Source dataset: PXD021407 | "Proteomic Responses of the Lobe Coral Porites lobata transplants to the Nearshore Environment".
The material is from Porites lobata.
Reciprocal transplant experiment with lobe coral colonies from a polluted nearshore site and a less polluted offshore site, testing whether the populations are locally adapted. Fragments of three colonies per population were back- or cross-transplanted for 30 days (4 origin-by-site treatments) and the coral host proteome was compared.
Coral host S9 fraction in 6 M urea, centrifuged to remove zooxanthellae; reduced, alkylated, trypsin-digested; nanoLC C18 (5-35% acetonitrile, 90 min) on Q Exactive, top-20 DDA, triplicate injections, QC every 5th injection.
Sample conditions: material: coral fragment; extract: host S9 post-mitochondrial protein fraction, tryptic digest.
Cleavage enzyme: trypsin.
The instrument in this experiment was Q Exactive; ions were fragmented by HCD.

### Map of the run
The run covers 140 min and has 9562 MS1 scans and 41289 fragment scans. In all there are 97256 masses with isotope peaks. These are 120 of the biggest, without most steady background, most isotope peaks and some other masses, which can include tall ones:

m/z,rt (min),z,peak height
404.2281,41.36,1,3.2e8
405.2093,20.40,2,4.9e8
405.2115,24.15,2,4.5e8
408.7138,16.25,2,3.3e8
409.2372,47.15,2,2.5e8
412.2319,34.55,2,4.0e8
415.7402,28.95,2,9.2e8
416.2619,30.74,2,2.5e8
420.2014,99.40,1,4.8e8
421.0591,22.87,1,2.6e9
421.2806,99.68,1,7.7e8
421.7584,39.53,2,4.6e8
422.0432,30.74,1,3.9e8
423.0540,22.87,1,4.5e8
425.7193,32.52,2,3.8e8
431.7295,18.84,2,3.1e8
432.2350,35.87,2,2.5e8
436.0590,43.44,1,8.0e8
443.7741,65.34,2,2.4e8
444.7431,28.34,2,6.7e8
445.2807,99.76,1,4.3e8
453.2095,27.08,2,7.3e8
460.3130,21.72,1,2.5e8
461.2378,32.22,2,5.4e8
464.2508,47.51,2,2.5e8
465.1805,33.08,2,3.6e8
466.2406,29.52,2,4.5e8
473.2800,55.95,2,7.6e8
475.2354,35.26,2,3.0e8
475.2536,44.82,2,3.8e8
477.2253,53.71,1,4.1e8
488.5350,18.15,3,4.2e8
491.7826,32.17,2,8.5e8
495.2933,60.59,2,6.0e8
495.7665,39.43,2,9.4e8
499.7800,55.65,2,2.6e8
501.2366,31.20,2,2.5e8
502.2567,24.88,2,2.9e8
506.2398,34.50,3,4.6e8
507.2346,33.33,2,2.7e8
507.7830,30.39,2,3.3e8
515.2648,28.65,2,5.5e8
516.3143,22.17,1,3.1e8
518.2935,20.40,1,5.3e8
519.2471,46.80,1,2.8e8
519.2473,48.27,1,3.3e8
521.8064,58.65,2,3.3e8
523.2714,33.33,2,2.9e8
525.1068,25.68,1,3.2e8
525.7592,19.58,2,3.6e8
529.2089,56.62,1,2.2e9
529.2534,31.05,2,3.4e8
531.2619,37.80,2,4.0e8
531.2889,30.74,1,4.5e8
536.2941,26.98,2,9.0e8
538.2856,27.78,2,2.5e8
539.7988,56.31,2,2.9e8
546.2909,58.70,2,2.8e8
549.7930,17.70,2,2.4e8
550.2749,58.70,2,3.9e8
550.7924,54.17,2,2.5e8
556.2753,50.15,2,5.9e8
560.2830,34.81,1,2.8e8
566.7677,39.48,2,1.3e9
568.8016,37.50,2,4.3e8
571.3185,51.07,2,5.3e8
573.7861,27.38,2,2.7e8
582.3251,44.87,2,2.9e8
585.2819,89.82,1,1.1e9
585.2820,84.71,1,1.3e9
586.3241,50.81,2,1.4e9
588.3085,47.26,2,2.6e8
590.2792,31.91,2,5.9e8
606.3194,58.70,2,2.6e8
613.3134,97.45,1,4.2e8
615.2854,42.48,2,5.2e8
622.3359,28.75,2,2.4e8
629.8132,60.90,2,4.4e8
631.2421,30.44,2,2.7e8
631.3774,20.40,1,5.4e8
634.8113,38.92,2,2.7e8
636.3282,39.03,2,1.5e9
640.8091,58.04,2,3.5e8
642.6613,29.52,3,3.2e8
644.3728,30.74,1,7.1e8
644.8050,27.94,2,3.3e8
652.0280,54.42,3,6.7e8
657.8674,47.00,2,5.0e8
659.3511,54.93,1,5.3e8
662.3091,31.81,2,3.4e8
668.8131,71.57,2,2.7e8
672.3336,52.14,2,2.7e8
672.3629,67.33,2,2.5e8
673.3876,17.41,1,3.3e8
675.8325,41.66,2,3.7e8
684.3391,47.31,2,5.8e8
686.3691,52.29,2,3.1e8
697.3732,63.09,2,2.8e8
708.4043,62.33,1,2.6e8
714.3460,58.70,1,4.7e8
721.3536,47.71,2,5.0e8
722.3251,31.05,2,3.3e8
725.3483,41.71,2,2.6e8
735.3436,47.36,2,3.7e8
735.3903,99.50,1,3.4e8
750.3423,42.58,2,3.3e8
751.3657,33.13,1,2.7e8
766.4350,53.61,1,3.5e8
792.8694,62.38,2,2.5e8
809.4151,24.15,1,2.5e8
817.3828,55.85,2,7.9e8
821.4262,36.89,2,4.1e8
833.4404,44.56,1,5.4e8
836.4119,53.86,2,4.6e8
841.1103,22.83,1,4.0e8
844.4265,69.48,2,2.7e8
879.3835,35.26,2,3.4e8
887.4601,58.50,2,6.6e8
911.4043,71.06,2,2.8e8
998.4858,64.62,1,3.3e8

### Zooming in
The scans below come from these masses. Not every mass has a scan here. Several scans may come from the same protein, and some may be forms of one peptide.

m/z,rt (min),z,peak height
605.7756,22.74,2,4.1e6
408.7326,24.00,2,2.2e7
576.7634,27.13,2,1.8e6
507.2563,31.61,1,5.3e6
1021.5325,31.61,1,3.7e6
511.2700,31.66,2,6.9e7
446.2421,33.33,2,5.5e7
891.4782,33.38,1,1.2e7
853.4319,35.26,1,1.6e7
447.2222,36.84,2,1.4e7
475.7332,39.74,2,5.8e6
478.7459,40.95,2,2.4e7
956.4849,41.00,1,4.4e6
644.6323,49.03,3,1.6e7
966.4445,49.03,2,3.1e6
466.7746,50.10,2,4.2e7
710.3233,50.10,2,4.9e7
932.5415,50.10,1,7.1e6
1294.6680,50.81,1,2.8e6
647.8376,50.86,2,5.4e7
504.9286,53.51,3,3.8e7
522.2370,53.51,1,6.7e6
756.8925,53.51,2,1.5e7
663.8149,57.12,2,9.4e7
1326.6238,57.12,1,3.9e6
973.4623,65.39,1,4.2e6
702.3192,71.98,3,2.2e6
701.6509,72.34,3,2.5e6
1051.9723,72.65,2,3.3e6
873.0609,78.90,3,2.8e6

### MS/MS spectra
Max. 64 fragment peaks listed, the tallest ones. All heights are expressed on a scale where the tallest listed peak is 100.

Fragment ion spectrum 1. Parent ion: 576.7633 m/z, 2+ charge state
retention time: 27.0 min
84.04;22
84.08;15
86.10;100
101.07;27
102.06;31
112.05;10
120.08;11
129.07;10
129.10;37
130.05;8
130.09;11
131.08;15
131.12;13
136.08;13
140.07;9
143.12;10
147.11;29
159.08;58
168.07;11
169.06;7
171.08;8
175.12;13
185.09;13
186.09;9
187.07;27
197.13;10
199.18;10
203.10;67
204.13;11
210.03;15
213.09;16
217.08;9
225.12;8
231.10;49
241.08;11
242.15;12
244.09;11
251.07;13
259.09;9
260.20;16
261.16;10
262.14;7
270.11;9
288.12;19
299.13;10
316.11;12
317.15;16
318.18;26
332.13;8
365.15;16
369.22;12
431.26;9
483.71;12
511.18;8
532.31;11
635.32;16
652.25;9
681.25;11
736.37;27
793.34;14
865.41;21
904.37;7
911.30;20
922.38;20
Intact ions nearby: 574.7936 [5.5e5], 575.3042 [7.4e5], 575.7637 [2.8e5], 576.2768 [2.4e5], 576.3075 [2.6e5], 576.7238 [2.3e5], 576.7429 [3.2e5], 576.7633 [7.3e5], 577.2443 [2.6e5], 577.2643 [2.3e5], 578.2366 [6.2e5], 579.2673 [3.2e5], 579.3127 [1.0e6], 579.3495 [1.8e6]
Possible peptides:
1. TGEETCTLGGGK - 0.99
Peak assignments: {"immonium L/I": 86.10, "b2": 159.08, "y1-H2O": 129.10, "immonium E": 102.06, "y1": 147.11, "y8": 736.37, "y4": 318.18, "immonium E-H2O": 84.04, "y9": 865.41, "b3": 288.12, "y7": 635.32, "a2": 131.08, "immonium K-NH3": 84.08, "internal GEE": 316.11, "y1-NH3": 130.09, "y6": 532.31, "y2": 204.13, "y3": 261.16, "y5": 431.26, "b3-H2O": 270.11}

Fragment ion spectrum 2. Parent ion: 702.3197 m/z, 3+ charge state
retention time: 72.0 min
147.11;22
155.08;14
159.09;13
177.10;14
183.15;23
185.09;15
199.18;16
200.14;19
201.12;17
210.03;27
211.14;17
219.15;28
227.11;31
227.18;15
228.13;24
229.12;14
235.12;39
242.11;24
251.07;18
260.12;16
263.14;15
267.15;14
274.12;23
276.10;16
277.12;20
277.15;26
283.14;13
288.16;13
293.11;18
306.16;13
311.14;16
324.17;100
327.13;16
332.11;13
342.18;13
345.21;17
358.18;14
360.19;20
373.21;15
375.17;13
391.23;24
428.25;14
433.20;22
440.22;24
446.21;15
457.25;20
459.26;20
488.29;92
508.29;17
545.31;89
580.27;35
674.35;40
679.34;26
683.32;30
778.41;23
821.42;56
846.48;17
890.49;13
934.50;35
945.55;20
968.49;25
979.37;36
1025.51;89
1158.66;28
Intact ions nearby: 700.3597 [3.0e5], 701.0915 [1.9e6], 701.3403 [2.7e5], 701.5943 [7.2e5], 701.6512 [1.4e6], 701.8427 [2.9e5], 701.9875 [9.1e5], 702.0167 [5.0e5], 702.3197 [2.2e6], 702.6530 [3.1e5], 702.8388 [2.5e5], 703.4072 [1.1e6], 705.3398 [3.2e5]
Possible peptides:
1. IC[+57.0215]TASEDSDVGFFEGPPFK selected as M+2 - 0.99
Peak assignments: {"y4": 488.29, "y5": 545.31, "y9": 1025.51, "y7": 821.42, "y6": 674.35, "b9": 979.37, "y2-NH3": 277.15, "y8": 968.49, "internal TAS-H2O": 242.11, "y3": 391.23, "b2": 274.12, "y1": 147.11, "internal TAS": 260.12, "b4": 446.21, "internal PPF": 342.18, "internal SED": 332.11, "b3": 375.17}

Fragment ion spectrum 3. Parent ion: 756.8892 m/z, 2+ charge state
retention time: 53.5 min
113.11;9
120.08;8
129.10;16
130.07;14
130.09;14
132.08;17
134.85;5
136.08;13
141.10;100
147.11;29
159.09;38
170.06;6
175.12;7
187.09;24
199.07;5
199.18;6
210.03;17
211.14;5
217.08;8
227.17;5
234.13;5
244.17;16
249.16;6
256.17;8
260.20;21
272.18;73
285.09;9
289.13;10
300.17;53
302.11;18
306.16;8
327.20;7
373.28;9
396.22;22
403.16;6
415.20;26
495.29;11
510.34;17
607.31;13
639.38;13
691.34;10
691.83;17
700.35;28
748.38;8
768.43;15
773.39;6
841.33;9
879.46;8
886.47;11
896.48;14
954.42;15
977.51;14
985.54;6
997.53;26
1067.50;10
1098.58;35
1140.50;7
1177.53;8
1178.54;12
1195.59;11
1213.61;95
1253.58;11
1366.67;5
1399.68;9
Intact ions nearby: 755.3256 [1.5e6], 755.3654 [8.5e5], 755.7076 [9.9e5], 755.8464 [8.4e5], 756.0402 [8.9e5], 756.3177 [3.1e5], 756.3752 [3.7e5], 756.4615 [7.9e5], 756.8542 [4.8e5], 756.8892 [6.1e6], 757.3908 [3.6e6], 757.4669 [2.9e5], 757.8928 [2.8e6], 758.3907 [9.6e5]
Possible peptides:
1. IWDTTQEEHLLK - 0.99
Peak assignments: {"y10": 1213.61, "a2": 272.18, "b2": 300.17, "immonium W": 159.09, "y9": 1098.58, "y1": 147.11, "y11^2+": 700.35, "b3": 415.20, "y8": 997.53, "y2": 260.20, "internal WD": 302.11, "y11-NH3^2+": 691.83, "y4": 510.34, "y1-H2O": 129.10, "y6": 768.43, "y1-NH3": 130.09, "y7": 896.48, "y10^2+": 607.31, "y5": 639.38, "y10-H2O": 1195.59, "b10": 1253.58, "y11-H2O^2+": 691.34, "y11": 1399.68, "y3": 373.28, "y7-NH3": 879.46, "internal DT": 217.08, "prec-NH3^2+": 748.38, "b9": 1140.50, "internal WDT": 403.16, "internal LL-CO": 199.18, "internal LL": 227.17, "internal DT-H2O": 199.07, "b11": 1366.67}

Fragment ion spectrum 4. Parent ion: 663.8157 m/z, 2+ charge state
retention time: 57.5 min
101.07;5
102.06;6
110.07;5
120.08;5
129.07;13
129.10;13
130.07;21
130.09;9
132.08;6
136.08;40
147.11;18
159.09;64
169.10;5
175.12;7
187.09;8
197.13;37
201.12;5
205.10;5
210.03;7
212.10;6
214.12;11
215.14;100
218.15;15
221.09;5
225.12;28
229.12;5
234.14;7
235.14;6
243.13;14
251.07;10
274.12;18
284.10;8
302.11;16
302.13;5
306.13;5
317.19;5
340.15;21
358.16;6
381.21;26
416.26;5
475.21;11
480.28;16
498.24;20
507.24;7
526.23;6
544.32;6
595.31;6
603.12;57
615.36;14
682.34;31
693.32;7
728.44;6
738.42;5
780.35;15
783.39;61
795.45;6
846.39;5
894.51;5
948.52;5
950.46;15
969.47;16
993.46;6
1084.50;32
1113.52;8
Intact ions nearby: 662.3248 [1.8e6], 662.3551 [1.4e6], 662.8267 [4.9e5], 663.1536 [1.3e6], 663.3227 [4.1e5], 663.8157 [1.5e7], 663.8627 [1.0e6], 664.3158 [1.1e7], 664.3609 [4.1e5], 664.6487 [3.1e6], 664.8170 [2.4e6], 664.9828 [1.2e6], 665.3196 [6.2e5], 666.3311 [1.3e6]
Possible peptides:
1. GGVYGLSWSADSK - 0.85
Peak assignments: {"immonium W": 159.09, "immonium Y": 136.08, "y1": 147.11, "y9": 950.46, "y7": 780.35, "y1-H2O": 129.10, "b3": 214.12, "y1-NH3": 130.09, "y10": 1113.52, "y2": 234.14, "y6": 693.32, "y5": 507.24}

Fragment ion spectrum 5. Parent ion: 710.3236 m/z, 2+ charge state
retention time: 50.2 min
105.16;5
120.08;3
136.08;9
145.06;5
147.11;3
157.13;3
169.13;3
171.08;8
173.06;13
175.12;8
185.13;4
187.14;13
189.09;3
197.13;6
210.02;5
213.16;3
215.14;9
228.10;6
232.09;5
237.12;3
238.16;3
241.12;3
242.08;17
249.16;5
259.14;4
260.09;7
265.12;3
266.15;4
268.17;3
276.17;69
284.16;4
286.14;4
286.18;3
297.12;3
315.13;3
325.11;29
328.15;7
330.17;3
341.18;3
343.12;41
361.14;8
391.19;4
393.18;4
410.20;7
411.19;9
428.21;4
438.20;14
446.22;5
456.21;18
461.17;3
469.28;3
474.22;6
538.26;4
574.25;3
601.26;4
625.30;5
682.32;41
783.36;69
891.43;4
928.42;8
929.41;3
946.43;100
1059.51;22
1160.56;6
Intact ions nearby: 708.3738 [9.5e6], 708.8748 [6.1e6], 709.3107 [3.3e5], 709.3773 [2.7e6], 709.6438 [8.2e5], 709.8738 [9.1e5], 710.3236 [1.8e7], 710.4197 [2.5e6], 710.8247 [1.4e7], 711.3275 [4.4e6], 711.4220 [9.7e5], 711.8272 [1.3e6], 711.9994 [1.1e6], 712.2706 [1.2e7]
Possible peptides:
1. DGSTLYTGSFDTR - 0.99
Peak assignments: {"y8": 946.43, "y7": 783.36, "y2": 276.17, "y6": 682.32, "b4-H2O": 343.12, "y9": 1059.51, "b5-H2O": 456.21, "b3-H2O": 242.08, "internal TL-CO": 187.14, "b2": 173.06, "immonium Y": 136.08, "internal TL": 215.14, "y1": 175.12, "internal ST-H2O": 171.08, "y8-H2O": 928.42, "b4": 361.14, "b3": 260.09, "b5": 474.22, "y10": 1160.56, "internal TL-H2O": 197.13, "a2": 145.06, "a5": 446.22, "a3": 232.09, "y5": 625.30, "y3": 391.19, "internal TGSF": 393.18, "y2-NH3": 259.14, "y4": 538.26, "internal YT-CO": 237.12, "internal YT": 265.12, "immonium F": 120.08, "internal ST": 189.09, "y8-NH3": 929.41}

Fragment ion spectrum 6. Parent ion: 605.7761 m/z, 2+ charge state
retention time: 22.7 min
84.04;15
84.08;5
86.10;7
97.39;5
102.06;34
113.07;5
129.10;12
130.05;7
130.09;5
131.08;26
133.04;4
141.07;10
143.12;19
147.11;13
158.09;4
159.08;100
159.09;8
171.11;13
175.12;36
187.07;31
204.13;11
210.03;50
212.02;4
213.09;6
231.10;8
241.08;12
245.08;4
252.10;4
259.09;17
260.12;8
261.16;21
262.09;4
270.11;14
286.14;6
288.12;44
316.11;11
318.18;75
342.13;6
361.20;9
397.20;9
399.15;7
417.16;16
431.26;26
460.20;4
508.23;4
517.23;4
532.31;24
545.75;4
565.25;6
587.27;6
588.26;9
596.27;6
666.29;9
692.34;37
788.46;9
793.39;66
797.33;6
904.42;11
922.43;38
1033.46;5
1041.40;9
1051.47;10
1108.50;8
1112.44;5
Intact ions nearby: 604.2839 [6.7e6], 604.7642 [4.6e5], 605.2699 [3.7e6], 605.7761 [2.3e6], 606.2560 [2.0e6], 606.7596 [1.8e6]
Possible peptides:
1. TGEETC[+57.0215]TLGGGK selected as M+1 - 0.99
Peak assignments: {"b2": 159.08, "y4": 318.18, "y8": 793.39, "b3": 288.12, "y9": 922.43, "y7": 692.34, "immonium E": 102.06, "internal GE": 187.07, "a2": 131.08, "y5": 431.26, "y6": 532.31, "y3": 261.16, "internal LG-CO": 143.12, "internal EE": 259.09, "b4": 417.16, "immonium E-H2O": 84.04, "b3-H2O": 270.11, "internal LG": 171.11, "y1": 147.11, "y1-H2O": 129.10, "internal EE-H2O": 241.08, "y2": 204.13, "y9-H2O": 904.42, "internal GEE": 316.11, "y10": 1051.47, "b2-H2O": 141.07, "y8^2+": 397.20, "internal ET": 231.10, "y11": 1108.50, "a3": 260.12, "immonium L/I": 86.10, "b4-H2O": 399.15, "internal ET-H2O": 213.09, "prec-H2O^2+": 596.27, "y1-NH3": 130.09, "immonium K-NH3": 84.08, "y10-H2O": 1033.46, "y10-H2O^2+": 517.23, "immonium C(cam)": 133.04, "y11-H2O^2+": 545.75, "internal TC[+57.0215]": 262.09}

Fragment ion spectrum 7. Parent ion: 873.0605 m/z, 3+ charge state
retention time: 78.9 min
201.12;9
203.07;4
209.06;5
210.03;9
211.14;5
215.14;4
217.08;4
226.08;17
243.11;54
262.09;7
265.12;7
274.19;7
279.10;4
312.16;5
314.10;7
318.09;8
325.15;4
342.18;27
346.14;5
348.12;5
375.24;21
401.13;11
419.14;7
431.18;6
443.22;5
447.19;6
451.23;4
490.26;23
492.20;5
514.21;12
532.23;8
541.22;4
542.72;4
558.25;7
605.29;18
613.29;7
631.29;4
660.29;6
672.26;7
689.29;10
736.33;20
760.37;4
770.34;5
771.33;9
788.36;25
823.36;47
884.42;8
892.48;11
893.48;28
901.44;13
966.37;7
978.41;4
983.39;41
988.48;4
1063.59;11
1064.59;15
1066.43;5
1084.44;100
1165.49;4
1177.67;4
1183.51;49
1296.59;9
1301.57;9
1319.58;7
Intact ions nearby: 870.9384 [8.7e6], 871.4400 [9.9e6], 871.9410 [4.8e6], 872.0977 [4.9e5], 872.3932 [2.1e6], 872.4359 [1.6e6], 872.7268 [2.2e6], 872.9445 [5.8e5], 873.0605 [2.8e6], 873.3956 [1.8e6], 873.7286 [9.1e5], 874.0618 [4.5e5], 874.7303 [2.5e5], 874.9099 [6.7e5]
Possible peptides:
1. NQVTDMVLSDDTLVTC[+57.0215]SMDDTVR selected as M+2 - 0.99
Peak assignments: {"y9": 1084.44, "b2": 243.11, "y10": 1183.51, "y7": 823.36, "y8": 983.39, "b3": 342.18, "b7": 788.36, "y4": 490.26, "y3": 375.24, "y6": 736.33, "y5": 605.29, "b2-NH3": 226.08, "b8": 901.44, "b6": 689.29, "b7-NH3": 771.33, "b12-H2O": 1301.57, "y11": 1296.59, "internal VT": 201.12, "b8-NH3": 884.42, "internal SDD": 318.09, "b12": 1319.58, "internal SDDT": 419.14, "y2": 274.19, "b5": 558.25, "y8-NH3": 966.37, "b6-NH3": 672.26, "internal TC[+57.0215]": 262.09, "internal VTDM": 447.19, "internal LSDD": 431.18, "b4": 443.22, "y9-H2O": 1066.43, "b7-H2O": 770.34, "internal DMV": 346.14, "y8^2+": 492.20, "internal TDM": 348.12, "b3-NH3": 325.15, "internal SD": 203.07, "y9^2+": 542.72, "internal TD": 217.08, "internal TL": 215.14, "b5-NH3": 541.22, "a7": 760.37, "y10-H2O": 1165.49, "b9": 988.48}

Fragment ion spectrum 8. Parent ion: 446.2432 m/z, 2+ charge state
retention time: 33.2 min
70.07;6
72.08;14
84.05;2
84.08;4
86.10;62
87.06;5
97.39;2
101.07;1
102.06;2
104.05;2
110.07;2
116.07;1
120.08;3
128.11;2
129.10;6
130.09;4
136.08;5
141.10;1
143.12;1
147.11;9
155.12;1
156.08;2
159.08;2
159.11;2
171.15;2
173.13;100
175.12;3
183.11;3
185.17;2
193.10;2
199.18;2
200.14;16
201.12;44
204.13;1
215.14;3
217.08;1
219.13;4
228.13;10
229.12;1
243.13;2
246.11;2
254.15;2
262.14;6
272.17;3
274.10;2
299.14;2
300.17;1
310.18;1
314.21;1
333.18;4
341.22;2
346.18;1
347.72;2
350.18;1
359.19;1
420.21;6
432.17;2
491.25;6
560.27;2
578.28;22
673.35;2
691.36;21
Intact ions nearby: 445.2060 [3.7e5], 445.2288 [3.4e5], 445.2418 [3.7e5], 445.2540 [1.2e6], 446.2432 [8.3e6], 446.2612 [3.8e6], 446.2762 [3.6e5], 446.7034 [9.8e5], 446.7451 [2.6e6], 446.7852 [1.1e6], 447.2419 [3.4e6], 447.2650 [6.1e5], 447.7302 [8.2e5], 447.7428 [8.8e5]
Possible peptides:
1. SLLSASADK - 0.99
Peak assignments: {"a2": 173.13, "immonium L/I": 86.10, "b2": 201.12, "y6": 578.28, "y7": 691.36, "y1": 147.11, "y2": 262.14, "y4": 420.21, "y1-H2O": 129.10, "y5": 491.25, "y1-NH3": 130.09, "y3": 333.18, "immonium K-NH3": 84.08, "b2-H2O": 183.11, "internal SA": 159.08, "y7-H2O": 673.35, "internal SAS": 246.11, "internal SAD": 274.10, "y6-H2O": 560.27, "b3": 314.21, "y7^2+": 346.18, "internal LSAS": 359.19}

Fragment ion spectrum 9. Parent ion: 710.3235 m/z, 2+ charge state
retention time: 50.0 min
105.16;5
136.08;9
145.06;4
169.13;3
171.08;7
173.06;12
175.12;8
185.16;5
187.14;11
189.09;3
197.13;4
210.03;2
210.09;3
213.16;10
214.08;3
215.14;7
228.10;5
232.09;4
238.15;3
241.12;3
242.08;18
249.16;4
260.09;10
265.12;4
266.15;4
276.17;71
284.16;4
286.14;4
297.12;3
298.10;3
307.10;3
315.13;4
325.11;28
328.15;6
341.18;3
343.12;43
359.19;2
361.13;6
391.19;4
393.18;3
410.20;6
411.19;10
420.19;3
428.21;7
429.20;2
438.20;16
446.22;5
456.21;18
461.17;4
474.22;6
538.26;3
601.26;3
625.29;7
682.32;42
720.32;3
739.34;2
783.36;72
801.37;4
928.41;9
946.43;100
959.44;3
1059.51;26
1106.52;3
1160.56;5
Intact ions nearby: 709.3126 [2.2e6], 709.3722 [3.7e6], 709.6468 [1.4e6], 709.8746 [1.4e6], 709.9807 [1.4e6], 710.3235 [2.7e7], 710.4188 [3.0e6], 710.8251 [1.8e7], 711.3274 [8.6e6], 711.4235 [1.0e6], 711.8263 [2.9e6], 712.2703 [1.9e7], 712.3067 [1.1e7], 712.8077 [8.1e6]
Same precursor as scan 5 and at about the same time. Recurring here: that scan's y3, y4, y5, y6, y7, y8, y9 and y10.
Possible peptides:
1. DGSTLYTGSFDTR - 0.99
Peak assignments: {"y8": 946.43, "y7": 783.36, "y2": 276.17, "b4-H2O": 343.12, "y6": 682.32, "y9": 1059.51, "b5-H2O": 456.21, "b3-H2O": 242.08, "b2": 173.06, "internal TL-CO": 187.14, "b3": 260.09, "y8-H2O": 928.41, "immonium Y": 136.08, "y1": 175.12, "y5": 625.29, "internal ST-H2O": 171.08, "internal TL": 215.14, "b5": 474.22, "b4": 361.13, "a5": 446.22, "y10": 1160.56, "y3": 391.19, "a2": 145.06, "internal YT": 265.12, "a3": 232.09, "internal TL-H2O": 197.13, "y4": 538.26, "internal ST": 189.09, "internal TGSF": 393.18, "b7-H2O": 720.32, "internal GSTL": 359.19}

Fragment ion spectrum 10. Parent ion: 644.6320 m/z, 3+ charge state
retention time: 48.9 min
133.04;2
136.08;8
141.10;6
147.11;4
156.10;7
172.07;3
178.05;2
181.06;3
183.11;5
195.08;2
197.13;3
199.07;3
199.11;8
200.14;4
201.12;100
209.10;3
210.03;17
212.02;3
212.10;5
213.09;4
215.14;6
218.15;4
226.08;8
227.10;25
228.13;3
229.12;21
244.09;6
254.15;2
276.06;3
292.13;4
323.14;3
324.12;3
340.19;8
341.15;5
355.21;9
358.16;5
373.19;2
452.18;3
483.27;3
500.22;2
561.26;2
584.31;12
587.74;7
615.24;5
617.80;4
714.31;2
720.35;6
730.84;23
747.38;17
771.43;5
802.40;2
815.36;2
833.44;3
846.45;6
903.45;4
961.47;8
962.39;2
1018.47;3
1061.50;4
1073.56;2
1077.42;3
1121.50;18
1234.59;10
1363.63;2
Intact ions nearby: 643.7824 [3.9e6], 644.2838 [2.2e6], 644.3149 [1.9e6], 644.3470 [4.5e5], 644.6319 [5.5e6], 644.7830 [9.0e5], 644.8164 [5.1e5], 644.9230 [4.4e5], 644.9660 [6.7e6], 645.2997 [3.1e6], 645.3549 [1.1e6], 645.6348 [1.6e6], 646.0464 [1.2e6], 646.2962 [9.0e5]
Possible peptides:
1. DIENPEIC[+57.0215]DVYTQHAK - 0.99
Peak assignments: {"a2": 201.12, "internal PE": 227.10, "y12^2+": 730.84, "b2": 229.12, "y9": 1121.50, "y6": 747.38, "y5": 584.31, "y10": 1234.59, "y3": 355.21, "y8": 961.47, "internal PE-CO": 199.11, "internal PEI": 340.19, "immonium Y": 136.08, "internal EN-H2O": 226.08, "y7": 846.45, "internal EN": 244.09, "b3": 358.16, "internal PEIC[+57.0215]D": 615.24, "internal NP": 212.10, "internal ENP": 341.15, "y2-H2O": 200.14, "y10^2+": 617.80, "y1": 147.11, "y2": 218.15, "y4": 483.27, "internal C[+57.0215]D": 276.06, "internal ENP-H2O": 323.14, "internal HA": 209.10, "y11": 1363.63, "internal PEIC[+57.0215]": 500.22, "immonium C(cam)": 133.04, "internal PEIC[+57.0215]DV": 714.31, "y9^2+": 561.26}

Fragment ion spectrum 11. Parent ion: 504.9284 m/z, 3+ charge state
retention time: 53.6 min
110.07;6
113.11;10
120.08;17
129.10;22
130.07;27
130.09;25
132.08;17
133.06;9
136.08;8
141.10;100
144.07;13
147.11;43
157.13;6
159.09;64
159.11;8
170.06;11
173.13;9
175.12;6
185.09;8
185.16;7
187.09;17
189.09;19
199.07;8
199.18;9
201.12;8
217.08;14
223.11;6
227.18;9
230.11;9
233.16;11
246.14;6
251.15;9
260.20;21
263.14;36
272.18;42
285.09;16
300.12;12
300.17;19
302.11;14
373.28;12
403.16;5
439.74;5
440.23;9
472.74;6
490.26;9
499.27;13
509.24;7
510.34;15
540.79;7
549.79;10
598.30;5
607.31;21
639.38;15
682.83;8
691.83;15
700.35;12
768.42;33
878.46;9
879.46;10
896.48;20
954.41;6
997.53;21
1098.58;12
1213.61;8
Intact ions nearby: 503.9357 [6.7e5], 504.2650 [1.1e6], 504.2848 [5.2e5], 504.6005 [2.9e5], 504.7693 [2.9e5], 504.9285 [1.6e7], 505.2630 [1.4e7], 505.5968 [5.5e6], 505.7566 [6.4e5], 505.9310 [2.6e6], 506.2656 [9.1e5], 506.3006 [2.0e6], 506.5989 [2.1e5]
Same neutral mass as scan 3, at another charge and at about the same time. The peaks in common include scan 3's y5, y6, y7, y8, y9, y10, y10^2+ and y11^2+.
Possible peptides:
1. IWDTTQEEHLLK - 0.99
Peak assignments: {"immonium W": 159.09, "y1": 147.11, "a2": 272.18, "y6": 768.42, "y1-NH3": 130.09, "y1-H2O": 129.10, "y2": 260.20, "y10^2+": 607.31, "y8": 997.53, "y7": 896.48, "b2": 300.17, "internal DT-CO": 189.09, "y4": 510.34, "y5": 639.38, "y11-NH3^2+": 691.83, "internal DT": 217.08, "internal WD": 302.11, "y8^2+": 499.27, "y11^2+": 700.35, "y3": 373.28, "y9": 1098.58, "y9^2+": 549.79, "y7-NH3": 879.46, "y8-H2O^2+": 490.26, "internal LL": 227.18, "internal HL": 251.15, "y7-H2O": 878.46, "internal LL-CO": 199.18, "internal TQ": 230.11, "y7-NH3^2+": 440.23, "internal DT-H2O": 199.07, "y10": 1213.61, "y9-H2O^2+": 540.79, "internal EEHL": 509.24, "immonium H": 110.07, "internal WDT": 403.16, "y10-H2O^2+": 598.30, "y7-H2O^2+": 439.74}

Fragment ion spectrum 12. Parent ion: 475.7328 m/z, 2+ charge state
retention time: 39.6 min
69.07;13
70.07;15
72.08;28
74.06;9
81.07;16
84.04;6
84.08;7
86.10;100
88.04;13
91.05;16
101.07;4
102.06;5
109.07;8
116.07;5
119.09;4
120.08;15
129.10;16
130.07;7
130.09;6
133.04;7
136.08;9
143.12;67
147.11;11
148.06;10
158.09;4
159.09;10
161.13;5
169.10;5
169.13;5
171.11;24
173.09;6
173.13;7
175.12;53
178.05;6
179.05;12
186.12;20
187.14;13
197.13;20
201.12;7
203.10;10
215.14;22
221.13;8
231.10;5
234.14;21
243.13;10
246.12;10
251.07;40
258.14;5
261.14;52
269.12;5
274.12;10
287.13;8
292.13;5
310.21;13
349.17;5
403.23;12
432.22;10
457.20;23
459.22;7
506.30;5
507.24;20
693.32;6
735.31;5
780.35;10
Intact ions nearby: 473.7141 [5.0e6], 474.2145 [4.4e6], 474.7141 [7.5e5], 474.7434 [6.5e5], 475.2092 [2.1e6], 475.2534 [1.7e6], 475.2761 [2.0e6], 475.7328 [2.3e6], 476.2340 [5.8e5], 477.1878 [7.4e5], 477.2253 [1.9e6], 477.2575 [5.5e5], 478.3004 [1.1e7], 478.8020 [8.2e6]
Relative to scan 4, this peptide measures about 376.17 Da lighter. The peaks in common include that scan's y1, y2, y5, y6 and y7.
Possible peptides:
1. GLSWSADSK - 0.85
Peak assignments: {"immonium L/I": 86.10, "a2": 143.12, "b2": 171.11, "y2": 234.14, "y5": 507.24, "y1-H2O": 129.10, "immonium D": 88.04, "y1": 147.11, "immonium W": 159.09, "y7": 780.35, "immonium K-NH3": 84.08, "y1-NH3": 130.09, "y6": 693.32, "b3": 258.14, "y3": 349.17}

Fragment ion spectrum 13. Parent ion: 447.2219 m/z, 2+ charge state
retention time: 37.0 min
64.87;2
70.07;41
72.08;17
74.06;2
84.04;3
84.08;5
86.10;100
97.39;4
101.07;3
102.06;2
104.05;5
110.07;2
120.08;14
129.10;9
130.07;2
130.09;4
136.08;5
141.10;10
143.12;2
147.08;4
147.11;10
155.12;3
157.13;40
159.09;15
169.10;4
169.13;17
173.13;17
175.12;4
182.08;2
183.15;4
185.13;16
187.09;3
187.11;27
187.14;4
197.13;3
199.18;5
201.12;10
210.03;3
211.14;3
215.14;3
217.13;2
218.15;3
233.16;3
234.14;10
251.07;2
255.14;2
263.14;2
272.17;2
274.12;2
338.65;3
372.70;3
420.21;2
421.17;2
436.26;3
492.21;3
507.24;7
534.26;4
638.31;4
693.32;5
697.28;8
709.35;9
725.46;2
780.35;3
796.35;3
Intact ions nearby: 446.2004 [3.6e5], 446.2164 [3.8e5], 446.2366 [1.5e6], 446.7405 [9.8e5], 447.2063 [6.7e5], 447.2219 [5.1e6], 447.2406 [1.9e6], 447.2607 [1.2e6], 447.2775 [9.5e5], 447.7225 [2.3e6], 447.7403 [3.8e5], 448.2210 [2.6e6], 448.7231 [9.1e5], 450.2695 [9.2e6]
Compared with scan 12, this peptide measures about 57.02 Da lighter. Shared peaks include that scan's y1, y2, y5, y6 and y7. Shifted by that mass: that scan's b3 to 201.12 (b2 here).
Possible peptides:
1. LSWSADSK - 0.90
Peak assignments: {"immonium L/I": 86.10, "a2": 173.13, "immonium W": 159.09, "b2": 201.12, "y1": 147.11, "y2": 234.14, "y1-H2O": 129.10, "y5": 507.24, "y6": 693.32, "immonium K-NH3": 84.08, "y1-NH3": 130.09, "y7": 780.35, "y6-NH3^2+": 338.65, "y4": 420.21}

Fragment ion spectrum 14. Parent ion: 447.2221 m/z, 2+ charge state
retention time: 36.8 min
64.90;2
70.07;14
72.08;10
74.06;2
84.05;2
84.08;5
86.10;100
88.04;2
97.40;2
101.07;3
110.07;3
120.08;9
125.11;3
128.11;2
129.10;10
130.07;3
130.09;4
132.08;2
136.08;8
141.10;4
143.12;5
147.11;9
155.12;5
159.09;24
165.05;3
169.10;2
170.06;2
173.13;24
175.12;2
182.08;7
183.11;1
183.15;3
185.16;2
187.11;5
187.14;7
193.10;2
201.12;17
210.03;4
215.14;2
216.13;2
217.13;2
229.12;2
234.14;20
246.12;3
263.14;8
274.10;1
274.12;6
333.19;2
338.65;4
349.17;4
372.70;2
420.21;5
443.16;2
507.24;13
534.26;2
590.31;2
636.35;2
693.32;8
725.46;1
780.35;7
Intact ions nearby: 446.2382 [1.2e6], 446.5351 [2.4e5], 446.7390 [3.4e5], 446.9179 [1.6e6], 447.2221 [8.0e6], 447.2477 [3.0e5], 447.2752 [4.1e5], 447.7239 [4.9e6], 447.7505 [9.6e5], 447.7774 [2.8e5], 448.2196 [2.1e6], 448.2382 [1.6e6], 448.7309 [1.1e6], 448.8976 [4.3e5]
Same precursor as scan 13 and at about the same time. The peaks in common include that scan's b2, y1, y2, y4, y5, y6 and y7.
Possible peptides:
1. LSWSADSK - 0.99
Peak assignments: {"immonium L/I": 86.10, "a2": 173.13, "immonium W": 159.09, "y2": 234.14, "b2": 201.12, "y5": 507.24, "y1-H2O": 129.10, "y1": 147.11, "y6": 693.32, "y7": 780.35, "internal SW": 274.12, "immonium K-NH3": 84.08, "y4": 420.21, "y6-NH3^2+": 338.65, "y1-NH3": 130.09, "y3": 349.17, "internal SW-CO": 246.12, "y2-H2O": 216.13, "immonium D": 88.04, "internal SAD": 274.10, "b2-H2O": 183.11}

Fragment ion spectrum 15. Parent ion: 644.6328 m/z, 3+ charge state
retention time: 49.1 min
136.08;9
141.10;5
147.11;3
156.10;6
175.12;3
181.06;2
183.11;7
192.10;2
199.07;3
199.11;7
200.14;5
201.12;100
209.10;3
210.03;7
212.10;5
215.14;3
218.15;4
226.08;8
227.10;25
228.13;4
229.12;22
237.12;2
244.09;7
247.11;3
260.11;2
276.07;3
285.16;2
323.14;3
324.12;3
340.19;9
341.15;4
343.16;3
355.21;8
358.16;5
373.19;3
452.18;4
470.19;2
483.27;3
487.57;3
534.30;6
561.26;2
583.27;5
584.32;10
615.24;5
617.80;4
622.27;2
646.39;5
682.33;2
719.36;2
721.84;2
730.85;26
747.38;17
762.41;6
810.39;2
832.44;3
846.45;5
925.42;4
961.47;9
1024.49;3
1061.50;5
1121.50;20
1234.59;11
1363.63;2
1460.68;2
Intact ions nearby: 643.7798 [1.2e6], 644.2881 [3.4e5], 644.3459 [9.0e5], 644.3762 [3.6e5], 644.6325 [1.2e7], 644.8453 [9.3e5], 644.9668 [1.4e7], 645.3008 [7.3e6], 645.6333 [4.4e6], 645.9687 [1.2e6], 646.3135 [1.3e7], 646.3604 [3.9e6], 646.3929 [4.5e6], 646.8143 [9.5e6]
Same precursor as scan 10 and at about the same time. The peaks in common include scan 10's y7, y8, y9, y9^2+, y10, y10^2+, y11 and y12^2+.
Possible peptides:
1. DIENPEIC[+57.0215]DVYTQHAK - 0.99
Peak assignments: {"a2": 201.12, "y12^2+": 730.85, "internal PE": 227.10, "b2": 229.12, "y9": 1121.50, "y6": 747.38, "y10": 1234.59, "y5": 584.32, "y8": 961.47, "internal PEI": 340.19, "immonium Y": 136.08, "y3": 355.21, "internal EN-H2O": 226.08, "internal PE-CO": 199.11, "internal EN": 244.09, "internal PEIC[+57.0215]D": 615.24, "internal NP": 212.10, "b3": 358.16, "y2-H2O": 200.14, "y7": 846.45, "internal ENP": 341.15, "y2": 218.15, "y10^2+": 617.80, "internal C[+57.0215]D": 276.07, "internal HA": 209.10, "y1": 147.11, "y4": 483.27, "internal ENP-H2O": 323.14, "internal ENPE": 470.19, "y12": 1460.68, "y11": 1363.63, "y9^2+": 561.26, "y12-H2O^2+": 721.84}

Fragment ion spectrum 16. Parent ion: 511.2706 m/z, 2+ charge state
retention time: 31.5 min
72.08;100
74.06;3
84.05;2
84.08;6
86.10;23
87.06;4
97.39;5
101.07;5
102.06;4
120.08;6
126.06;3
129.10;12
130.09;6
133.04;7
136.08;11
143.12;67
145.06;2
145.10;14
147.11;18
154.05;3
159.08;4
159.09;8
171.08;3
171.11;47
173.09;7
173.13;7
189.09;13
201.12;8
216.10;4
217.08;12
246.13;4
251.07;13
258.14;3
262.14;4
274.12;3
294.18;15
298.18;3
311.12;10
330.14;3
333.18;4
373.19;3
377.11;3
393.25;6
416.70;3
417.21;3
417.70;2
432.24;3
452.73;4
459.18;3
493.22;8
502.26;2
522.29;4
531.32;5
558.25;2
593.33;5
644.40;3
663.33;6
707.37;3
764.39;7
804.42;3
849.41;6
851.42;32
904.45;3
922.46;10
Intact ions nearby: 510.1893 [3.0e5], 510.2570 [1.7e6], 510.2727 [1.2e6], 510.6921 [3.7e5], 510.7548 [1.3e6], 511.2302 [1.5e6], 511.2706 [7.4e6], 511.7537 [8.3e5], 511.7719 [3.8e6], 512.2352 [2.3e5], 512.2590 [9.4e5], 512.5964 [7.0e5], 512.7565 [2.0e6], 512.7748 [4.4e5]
Possible peptides:
1. VASGNAEVFK - 0.99
Peak assignments: {"immonium V": 72.08, "a2": 143.12, "b2": 171.11, "y8": 851.42, "y1": 147.11, "y2": 294.18, "y1-H2O": 129.10, "y9": 922.46, "y7": 764.39, "y3": 393.25, "immonium F": 120.08, "immonium K-NH3": 84.08, "y1-NH3": 130.09, "y5": 593.33, "internal ASG": 216.10, "immonium E": 102.06, "internal AS": 159.08, "immonium N": 87.06, "y4": 522.29, "y9-H2O^2+": 452.73, "y8-H2O^2+": 417.21, "y6": 707.37, "internal ASGN": 330.14, "b3": 258.14, "y9-H2O": 904.45, "internal SG": 145.06, "y8-NH3^2+": 417.70, "prec-H2O^2+": 502.26, "immonium E-H2O": 84.05}

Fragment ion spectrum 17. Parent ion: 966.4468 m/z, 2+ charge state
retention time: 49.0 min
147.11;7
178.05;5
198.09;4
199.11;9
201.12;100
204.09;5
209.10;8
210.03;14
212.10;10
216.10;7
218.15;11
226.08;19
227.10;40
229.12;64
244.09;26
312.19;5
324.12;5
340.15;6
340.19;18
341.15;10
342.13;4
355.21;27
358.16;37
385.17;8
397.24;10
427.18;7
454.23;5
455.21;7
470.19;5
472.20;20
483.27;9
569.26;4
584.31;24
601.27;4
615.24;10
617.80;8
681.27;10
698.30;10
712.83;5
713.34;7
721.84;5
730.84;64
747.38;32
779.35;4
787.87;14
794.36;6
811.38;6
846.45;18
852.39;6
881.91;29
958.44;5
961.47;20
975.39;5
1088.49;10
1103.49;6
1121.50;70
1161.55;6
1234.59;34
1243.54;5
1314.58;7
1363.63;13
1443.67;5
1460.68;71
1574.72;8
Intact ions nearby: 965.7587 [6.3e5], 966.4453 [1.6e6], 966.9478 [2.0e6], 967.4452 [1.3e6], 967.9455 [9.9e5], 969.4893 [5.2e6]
The same neutral mass as scan 15, in a different charge state and at about the same time. The peaks in common include that scan's y7, y8, y9, y10, y10^2+, y11, y12 and y12^2+.
Possible peptides:
1. DIENPEIC[+57.0215]DVYTQHAK - 0.99
Peak assignments: {"a2": 201.12, "y12": 1460.68, "y9": 1121.50, "y12^2+": 730.84, "b2": 229.12, "internal PE": 227.10, "b3": 358.16, "y10": 1234.59, "y6": 747.38, "y3": 355.21, "internal EN": 244.09, "y5": 584.31, "y8": 961.47, "b4": 472.20, "internal EN-H2O": 226.08, "internal PEI": 340.19, "y7": 846.45, "y13^2+": 787.87, "y11": 1363.63, "y2": 218.15, "internal ENP": 341.15, "internal PEIC[+57.0215]D": 615.24, "internal NP": 212.10, "b6-NH3": 681.27, "b6": 698.30, "internal PE-CO": 199.11, "y4": 483.27, "internal HA": 209.10, "y13": 1574.72, "y10^2+": 617.80, "internal EN-CO": 216.10, "y1": 147.11, "b7": 811.38, "b7-NH3": 794.36, "y14^2+": 852.39, "y9-H2O": 1103.49, "b3-H2O": 340.15, "y12-H2O^2+": 721.84, "internal ENPE": 470.19, "internal IENP": 454.23, "y13-NH3^2+": 779.35, "b5": 569.26}

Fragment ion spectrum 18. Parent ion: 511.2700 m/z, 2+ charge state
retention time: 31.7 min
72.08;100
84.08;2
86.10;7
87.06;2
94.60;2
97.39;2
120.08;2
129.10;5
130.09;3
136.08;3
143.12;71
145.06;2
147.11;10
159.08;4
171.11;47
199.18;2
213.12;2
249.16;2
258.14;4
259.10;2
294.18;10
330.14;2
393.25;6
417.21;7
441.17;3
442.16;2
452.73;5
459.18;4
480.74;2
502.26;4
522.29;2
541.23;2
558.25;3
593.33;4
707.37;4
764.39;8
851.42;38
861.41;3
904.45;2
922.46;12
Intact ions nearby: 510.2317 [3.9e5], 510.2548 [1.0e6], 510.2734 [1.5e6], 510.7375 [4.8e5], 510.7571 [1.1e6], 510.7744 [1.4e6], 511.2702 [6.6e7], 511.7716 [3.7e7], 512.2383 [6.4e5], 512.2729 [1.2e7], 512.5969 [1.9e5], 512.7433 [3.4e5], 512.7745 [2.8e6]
Same precursor as scan 16 and at about the same time. Recurring here: that scan's y2, y3, y4, y5, y6, y7, y8 and y9.
Possible peptides:
1. VASGNAEVFK - 0.99
Peak assignments: {"immonium V": 72.08, "a2": 143.12, "b2": 171.11, "y8": 851.42, "y9": 922.46, "y2": 294.18, "y1": 147.11, "y7": 764.39, "y8-H2O^2+": 417.21, "y3": 393.25, "y1-H2O": 129.10, "y9-H2O^2+": 452.73, "y6": 707.37, "y5": 593.33, "b3": 258.14, "internal AS": 159.08, "prec-H2O^2+": 502.26, "y1-NH3": 130.09, "internal SG": 145.06, "y4": 522.29, "internal ASGN": 330.14, "y9-H2O": 904.45, "internal SGN": 259.10, "immonium K-NH3": 84.08, "immonium F": 120.08, "immonium N": 87.06}

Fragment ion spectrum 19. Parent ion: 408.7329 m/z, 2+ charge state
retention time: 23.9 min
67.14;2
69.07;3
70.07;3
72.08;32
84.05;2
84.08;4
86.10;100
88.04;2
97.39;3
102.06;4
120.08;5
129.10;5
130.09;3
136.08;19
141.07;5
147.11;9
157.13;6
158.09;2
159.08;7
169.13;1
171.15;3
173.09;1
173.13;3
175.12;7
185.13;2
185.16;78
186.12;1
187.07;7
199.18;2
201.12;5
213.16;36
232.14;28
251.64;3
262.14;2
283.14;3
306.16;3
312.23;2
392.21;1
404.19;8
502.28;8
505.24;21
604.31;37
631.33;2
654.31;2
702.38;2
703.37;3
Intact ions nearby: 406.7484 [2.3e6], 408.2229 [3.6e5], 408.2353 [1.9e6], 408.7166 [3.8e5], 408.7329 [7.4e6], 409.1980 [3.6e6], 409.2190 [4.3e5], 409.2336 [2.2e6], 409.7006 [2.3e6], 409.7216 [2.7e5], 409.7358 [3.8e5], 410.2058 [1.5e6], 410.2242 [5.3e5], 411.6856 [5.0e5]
Possible peptides:
1. IVVTGDGR - 0.99
Peak assignments: {"immonium L/I": 86.10, "a2": 185.16, "y6": 604.31, "b2": 213.16, "immonium V": 72.08, "y2": 232.14, "y5": 505.24, "y4": 404.19, "internal TG": 159.08, "y1": 175.12, "internal TG-H2O": 141.07, "internal VT": 201.12, "y7": 703.37, "internal VT-CO": 173.13, "immonium D": 88.04, "b3": 312.23, "y1-NH3": 158.09}

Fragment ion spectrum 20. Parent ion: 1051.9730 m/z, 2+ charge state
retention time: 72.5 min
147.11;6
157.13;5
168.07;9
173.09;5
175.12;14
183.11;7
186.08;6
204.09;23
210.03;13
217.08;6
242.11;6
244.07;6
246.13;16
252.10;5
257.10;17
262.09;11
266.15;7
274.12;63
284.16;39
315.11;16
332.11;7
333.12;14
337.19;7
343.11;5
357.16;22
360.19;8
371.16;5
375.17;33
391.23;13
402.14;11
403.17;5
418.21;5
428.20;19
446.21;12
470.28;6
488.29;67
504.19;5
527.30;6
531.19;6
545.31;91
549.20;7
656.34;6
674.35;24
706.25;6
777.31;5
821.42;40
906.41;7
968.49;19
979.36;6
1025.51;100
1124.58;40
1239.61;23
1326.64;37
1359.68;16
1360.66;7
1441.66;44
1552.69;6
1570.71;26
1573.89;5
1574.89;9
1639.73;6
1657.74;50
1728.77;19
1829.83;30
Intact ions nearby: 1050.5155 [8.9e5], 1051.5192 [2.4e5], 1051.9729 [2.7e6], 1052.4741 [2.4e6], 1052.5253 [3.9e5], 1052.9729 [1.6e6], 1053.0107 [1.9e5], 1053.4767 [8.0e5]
Possible peptides:
1. IC[+57.0215]TASEDSDVGFFEGPPFK - 0.99
Peak assignments: {"y9": 1025.51, "y5": 545.31, "y4": 488.29, "b2": 274.12, "y15": 1657.74, "y13": 1441.66, "y7": 821.42, "y10": 1124.58, "y12": 1326.64, "b3": 375.17, "y17": 1829.83, "y14": 1570.71, "y6": 674.35, "y11": 1239.61, "b3-H2O": 357.16, "b4-H2O": 428.20, "y16": 1728.77, "y8": 968.49, "internal C[+57.0215]TA-H2O": 315.11, "a2": 246.13, "internal C[+57.0215]TA": 333.12, "y3": 391.23, "b4": 446.21, "internal C[+57.0215]T": 262.09, "internal SED": 332.11, "y17-H2O^2+": 906.41, "y4-H2O": 470.28, "y15-H2O": 1639.73, "y14-H2O": 1552.69, "internal C[+57.0215]T-H2O": 244.07, "internal SE": 217.08, "b9": 979.36, "y1": 147.11, "y6-H2O": 656.34, "a4": 418.21, "b7": 777.31, "internal TA": 173.09}

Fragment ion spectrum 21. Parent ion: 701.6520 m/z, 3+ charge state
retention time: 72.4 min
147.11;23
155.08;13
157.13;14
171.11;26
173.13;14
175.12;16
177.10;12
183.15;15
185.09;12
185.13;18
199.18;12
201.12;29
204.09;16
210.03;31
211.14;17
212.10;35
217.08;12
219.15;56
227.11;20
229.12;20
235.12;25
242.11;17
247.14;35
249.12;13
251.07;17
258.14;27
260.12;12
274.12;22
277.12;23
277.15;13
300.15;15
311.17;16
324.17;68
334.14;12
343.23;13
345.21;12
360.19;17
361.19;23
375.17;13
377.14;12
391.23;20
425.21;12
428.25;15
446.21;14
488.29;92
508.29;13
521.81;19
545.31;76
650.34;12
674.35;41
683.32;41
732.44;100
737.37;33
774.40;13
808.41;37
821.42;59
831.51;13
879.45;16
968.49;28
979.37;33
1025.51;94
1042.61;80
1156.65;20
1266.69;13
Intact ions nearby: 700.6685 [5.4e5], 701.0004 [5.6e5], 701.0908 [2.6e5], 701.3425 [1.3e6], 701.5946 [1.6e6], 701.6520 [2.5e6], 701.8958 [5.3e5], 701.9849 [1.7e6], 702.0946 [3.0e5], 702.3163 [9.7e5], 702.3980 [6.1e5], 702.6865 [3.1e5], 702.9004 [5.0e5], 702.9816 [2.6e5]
Same neutral mass as scan 20, in a different charge state and at about the same time. Shared peaks include that scan's y1, y3, y4, y5, y6, y7, y8 and y9.
Possible peptides:
1. IC[+57.0215]TASEDSDVGFFEGPPFK - 0.99
Peak assignments: {"y9": 1025.51, "y4": 488.29, "y5": 545.31, "y7": 821.42, "y6": 674.35, "b9": 979.37, "y8": 968.49, "y1": 147.11, "b2": 274.12, "y3": 391.23, "internal TAS-H2O": 242.11, "b4": 446.21, "y2-NH3": 277.15, "b3": 375.17, "internal TAS": 260.12, "internal FEG": 334.14}

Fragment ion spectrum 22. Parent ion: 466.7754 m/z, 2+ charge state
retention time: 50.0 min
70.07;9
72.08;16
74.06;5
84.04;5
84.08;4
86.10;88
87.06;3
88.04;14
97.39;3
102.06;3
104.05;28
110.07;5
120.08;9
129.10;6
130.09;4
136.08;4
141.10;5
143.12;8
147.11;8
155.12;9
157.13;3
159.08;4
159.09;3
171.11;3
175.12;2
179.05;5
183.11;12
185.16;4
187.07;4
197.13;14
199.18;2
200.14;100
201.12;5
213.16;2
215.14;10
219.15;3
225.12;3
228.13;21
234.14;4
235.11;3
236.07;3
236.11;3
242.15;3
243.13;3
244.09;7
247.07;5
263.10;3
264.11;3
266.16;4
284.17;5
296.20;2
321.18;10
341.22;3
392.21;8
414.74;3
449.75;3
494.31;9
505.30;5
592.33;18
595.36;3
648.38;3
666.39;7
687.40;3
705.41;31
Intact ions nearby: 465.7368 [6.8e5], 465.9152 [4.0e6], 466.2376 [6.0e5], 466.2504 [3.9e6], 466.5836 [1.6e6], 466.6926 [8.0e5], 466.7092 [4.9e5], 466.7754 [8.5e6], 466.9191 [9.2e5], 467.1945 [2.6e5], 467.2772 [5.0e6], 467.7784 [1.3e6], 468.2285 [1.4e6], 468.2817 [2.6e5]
Possible peptides:
1. NILSLASSK - 0.99
Peak assignments: {"a2": 200.14, "immonium L/I": 86.10, "y7": 705.41, "b2": 228.13, "y6": 592.33, "internal LS-H2O": 183.11, "y3": 321.18, "y4": 392.21, "y1": 147.11, "y1-H2O": 129.10, "y5": 505.30, "internal LS": 201.12, "y2": 234.14, "immonium K-NH3": 84.08, "internal AS": 159.08, "y1-NH3": 130.09, "b3": 341.22, "y7-H2O": 687.40, "a1": 87.06}

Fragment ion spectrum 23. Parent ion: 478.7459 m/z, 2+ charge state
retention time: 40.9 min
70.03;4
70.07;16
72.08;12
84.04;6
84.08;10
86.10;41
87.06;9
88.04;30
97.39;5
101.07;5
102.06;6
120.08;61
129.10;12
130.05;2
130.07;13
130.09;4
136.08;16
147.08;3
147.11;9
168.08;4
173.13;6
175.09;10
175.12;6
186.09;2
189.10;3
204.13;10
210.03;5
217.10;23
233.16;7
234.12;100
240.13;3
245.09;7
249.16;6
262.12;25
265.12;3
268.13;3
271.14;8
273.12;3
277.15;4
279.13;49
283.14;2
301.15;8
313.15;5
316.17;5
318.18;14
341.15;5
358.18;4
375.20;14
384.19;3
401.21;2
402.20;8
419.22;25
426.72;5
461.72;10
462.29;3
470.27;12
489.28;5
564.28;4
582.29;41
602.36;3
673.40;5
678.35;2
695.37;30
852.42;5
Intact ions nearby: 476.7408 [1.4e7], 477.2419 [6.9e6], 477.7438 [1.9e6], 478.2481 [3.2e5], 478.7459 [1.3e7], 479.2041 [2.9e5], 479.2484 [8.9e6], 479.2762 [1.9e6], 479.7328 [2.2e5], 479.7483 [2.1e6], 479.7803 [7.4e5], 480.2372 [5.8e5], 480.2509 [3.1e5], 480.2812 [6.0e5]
Possible peptides:
1. NFLYTNGK - 0.99
Peak assignments: {"a2": 234.12, "immonium F": 120.08, "immonium L/I": 86.10, "y5": 582.29, "y6": 695.37, "b2": 262.12, "y4": 419.22, "immonium Y": 136.08, "b3": 375.20, "y3": 318.18, "y1-H2O": 129.10, "y2": 204.13, "immonium K-NH3": 84.08, "a1": 87.06, "y1": 147.11, "y3-NH3": 301.15, "y4-NH3": 402.20, "b2-NH3": 245.09, "internal LY-CO": 249.16, "y1-NH3": 130.09, "y5-H2O": 564.28, "internal LY": 277.15, "b3-NH3": 358.18, "internal YT": 265.12, "internal TNG": 273.12, "y4-H2O": 401.21, "y6-NH3": 678.35}

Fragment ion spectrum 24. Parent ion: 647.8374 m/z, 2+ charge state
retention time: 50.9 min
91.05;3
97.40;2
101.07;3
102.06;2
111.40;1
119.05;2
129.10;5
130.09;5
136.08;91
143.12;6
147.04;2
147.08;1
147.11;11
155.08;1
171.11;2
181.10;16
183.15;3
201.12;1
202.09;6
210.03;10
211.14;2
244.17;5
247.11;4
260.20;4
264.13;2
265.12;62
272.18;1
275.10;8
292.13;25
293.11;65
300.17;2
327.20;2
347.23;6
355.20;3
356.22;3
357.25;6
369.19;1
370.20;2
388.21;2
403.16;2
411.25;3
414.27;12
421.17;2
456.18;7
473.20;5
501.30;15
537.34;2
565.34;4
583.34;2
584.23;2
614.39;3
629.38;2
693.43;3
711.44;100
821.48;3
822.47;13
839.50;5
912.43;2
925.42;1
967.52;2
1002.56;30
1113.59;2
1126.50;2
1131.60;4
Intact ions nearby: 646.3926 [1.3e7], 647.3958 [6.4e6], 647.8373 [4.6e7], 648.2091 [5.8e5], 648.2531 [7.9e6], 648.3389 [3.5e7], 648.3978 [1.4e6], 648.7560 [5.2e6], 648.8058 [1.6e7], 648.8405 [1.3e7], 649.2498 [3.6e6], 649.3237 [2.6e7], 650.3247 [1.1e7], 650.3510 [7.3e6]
Possible peptides:
1. YEYQPLSGPIK - 0.99
Peak assignments: {"y7": 711.44, "immonium Y": 136.08, "b2": 293.11, "a2": 265.12, "y9": 1002.56, "internal YQ": 292.13, "y5": 501.30, "y8-NH3": 822.47, "y4": 414.27, "y1": 147.11, "b2-H2O": 275.10, "b3": 456.18, "y3": 357.25, "y8": 839.50, "y1-H2O": 129.10, "y1-NH3": 130.09, "y10": 1131.60, "internal PLSGPI": 565.34, "y2": 260.20, "internal PL-CO": 183.15, "y6": 614.39, "y8-H2O^2+": 411.25, "y8-H2O": 821.48, "y7^2+": 356.22, "immonium Q": 101.07, "internal PLSG": 355.20, "y7-H2O": 693.43, "internal EYQ": 421.17, "internal EYQ-H2O": 403.16, "immonium E": 102.06, "internal PL": 211.14, "internal YQ-CO": 264.13, "b4": 584.23, "y10-H2O": 1113.59, "internal LS": 201.12, "internal GP": 155.08}

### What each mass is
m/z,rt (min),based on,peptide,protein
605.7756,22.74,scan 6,TGEETC[+57.0215]TLGGGK selected as M+1,WD repeat-containing protein 1 (A0ABN8MT19)
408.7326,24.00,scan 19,IVVTGDGR,WD repeat-containing protein 1 (A0ABN8MT19)
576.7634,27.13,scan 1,TGEETCTLGGGK,WD repeat-containing protein 1 (A0ABN8MT19)
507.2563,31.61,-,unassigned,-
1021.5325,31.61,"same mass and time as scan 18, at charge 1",VASGNAEVFK,WD repeat-containing protein 1 (A0ABN8MT19)
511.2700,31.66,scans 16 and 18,VASGNAEVFK,WD repeat-containing protein 1 (A0ABN8MT19)
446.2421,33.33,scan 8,SLLSASADK,WD repeat-containing protein 1 (A0ABN8MT19)
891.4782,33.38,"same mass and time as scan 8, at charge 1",SLLSASADK,WD repeat-containing protein 1 (A0ABN8MT19)
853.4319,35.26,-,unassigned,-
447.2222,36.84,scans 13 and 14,LSWSADSK,WD repeat-containing protein 1 (A0ABN8MT19)
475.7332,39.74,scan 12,GLSWSADSK,WD repeat-containing protein 1 (A0ABN8MT19)
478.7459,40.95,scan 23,NFLYTNGK,WD repeat-containing protein 1 (A0ABN8MT19)
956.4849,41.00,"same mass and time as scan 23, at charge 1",NFLYTNGK,WD repeat-containing protein 1 (A0ABN8MT19)
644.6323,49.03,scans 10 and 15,DIENPEIC[+57.0215]DVYTQHAK,WD repeat-containing protein 1 (A0ABN8MT19)
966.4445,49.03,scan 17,DIENPEIC[+57.0215]DVYTQHAK,WD repeat-containing protein 1 (A0ABN8MT19)
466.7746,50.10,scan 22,NILSLASSK,WD repeat-containing protein 1 (A0ABN8MT19)
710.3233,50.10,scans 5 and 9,DGSTLYTGSFDTR,WD repeat-containing protein 1 (A0ABN8MT19)
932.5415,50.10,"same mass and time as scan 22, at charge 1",NILSLASSK,WD repeat-containing protein 1 (A0ABN8MT19)
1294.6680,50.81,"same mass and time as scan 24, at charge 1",YEYQPLSGPIK,WD repeat-containing protein 1 (A0ABN8MT19)
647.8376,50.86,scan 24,YEYQPLSGPIK,WD repeat-containing protein 1 (A0ABN8MT19)
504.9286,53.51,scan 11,IWDTTQEEHLLK,WD repeat-containing protein 1 (A0ABN8MT19)
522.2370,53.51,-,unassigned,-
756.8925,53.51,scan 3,IWDTTQEEHLLK,WD repeat-containing protein 1 (A0ABN8MT19)
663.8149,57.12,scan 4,GGVYGLSWSADSK,WD repeat-containing protein 1 (A0ABN8MT19)
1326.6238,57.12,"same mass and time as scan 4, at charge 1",GGVYGLSWSADSK,WD repeat-containing protein 1 (A0ABN8MT19)
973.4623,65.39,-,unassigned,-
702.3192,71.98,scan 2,IC[+57.0215]TASEDSDVGFFEGPPFK selected as M+2,WD repeat-containing protein 1 (A0ABN8MT19)
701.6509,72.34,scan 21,IC[+57.0215]TASEDSDVGFFEGPPFK,WD repeat-containing protein 1 (A0ABN8MT19)
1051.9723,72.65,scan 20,IC[+57.0215]TASEDSDVGFFEGPPFK,WD repeat-containing protein 1 (A0ABN8MT19)
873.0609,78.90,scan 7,NQVTDMVLSDDTLVTC[+57.0215]SMDDTVR selected as M+2,WD repeat-containing protein 1 (A0ABN8MT19)

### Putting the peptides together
- Scans 1, 2, 3, 4, 5, 6, 7, 8, 9, 10, 11, 12, 13, 14, 15, 16, 17, 18, 19, 20, 21, 22, 23 and 24: 15 peptides of WD repeat-containing protein 1 (PLOB_00015921, A0ABN8MT19). These scans cover residues 26-33, 39-54, 79-101, 112-119, 157-175, 215-226, 230-251, 317-338, 344-353 and 359-381 of its 422 residues.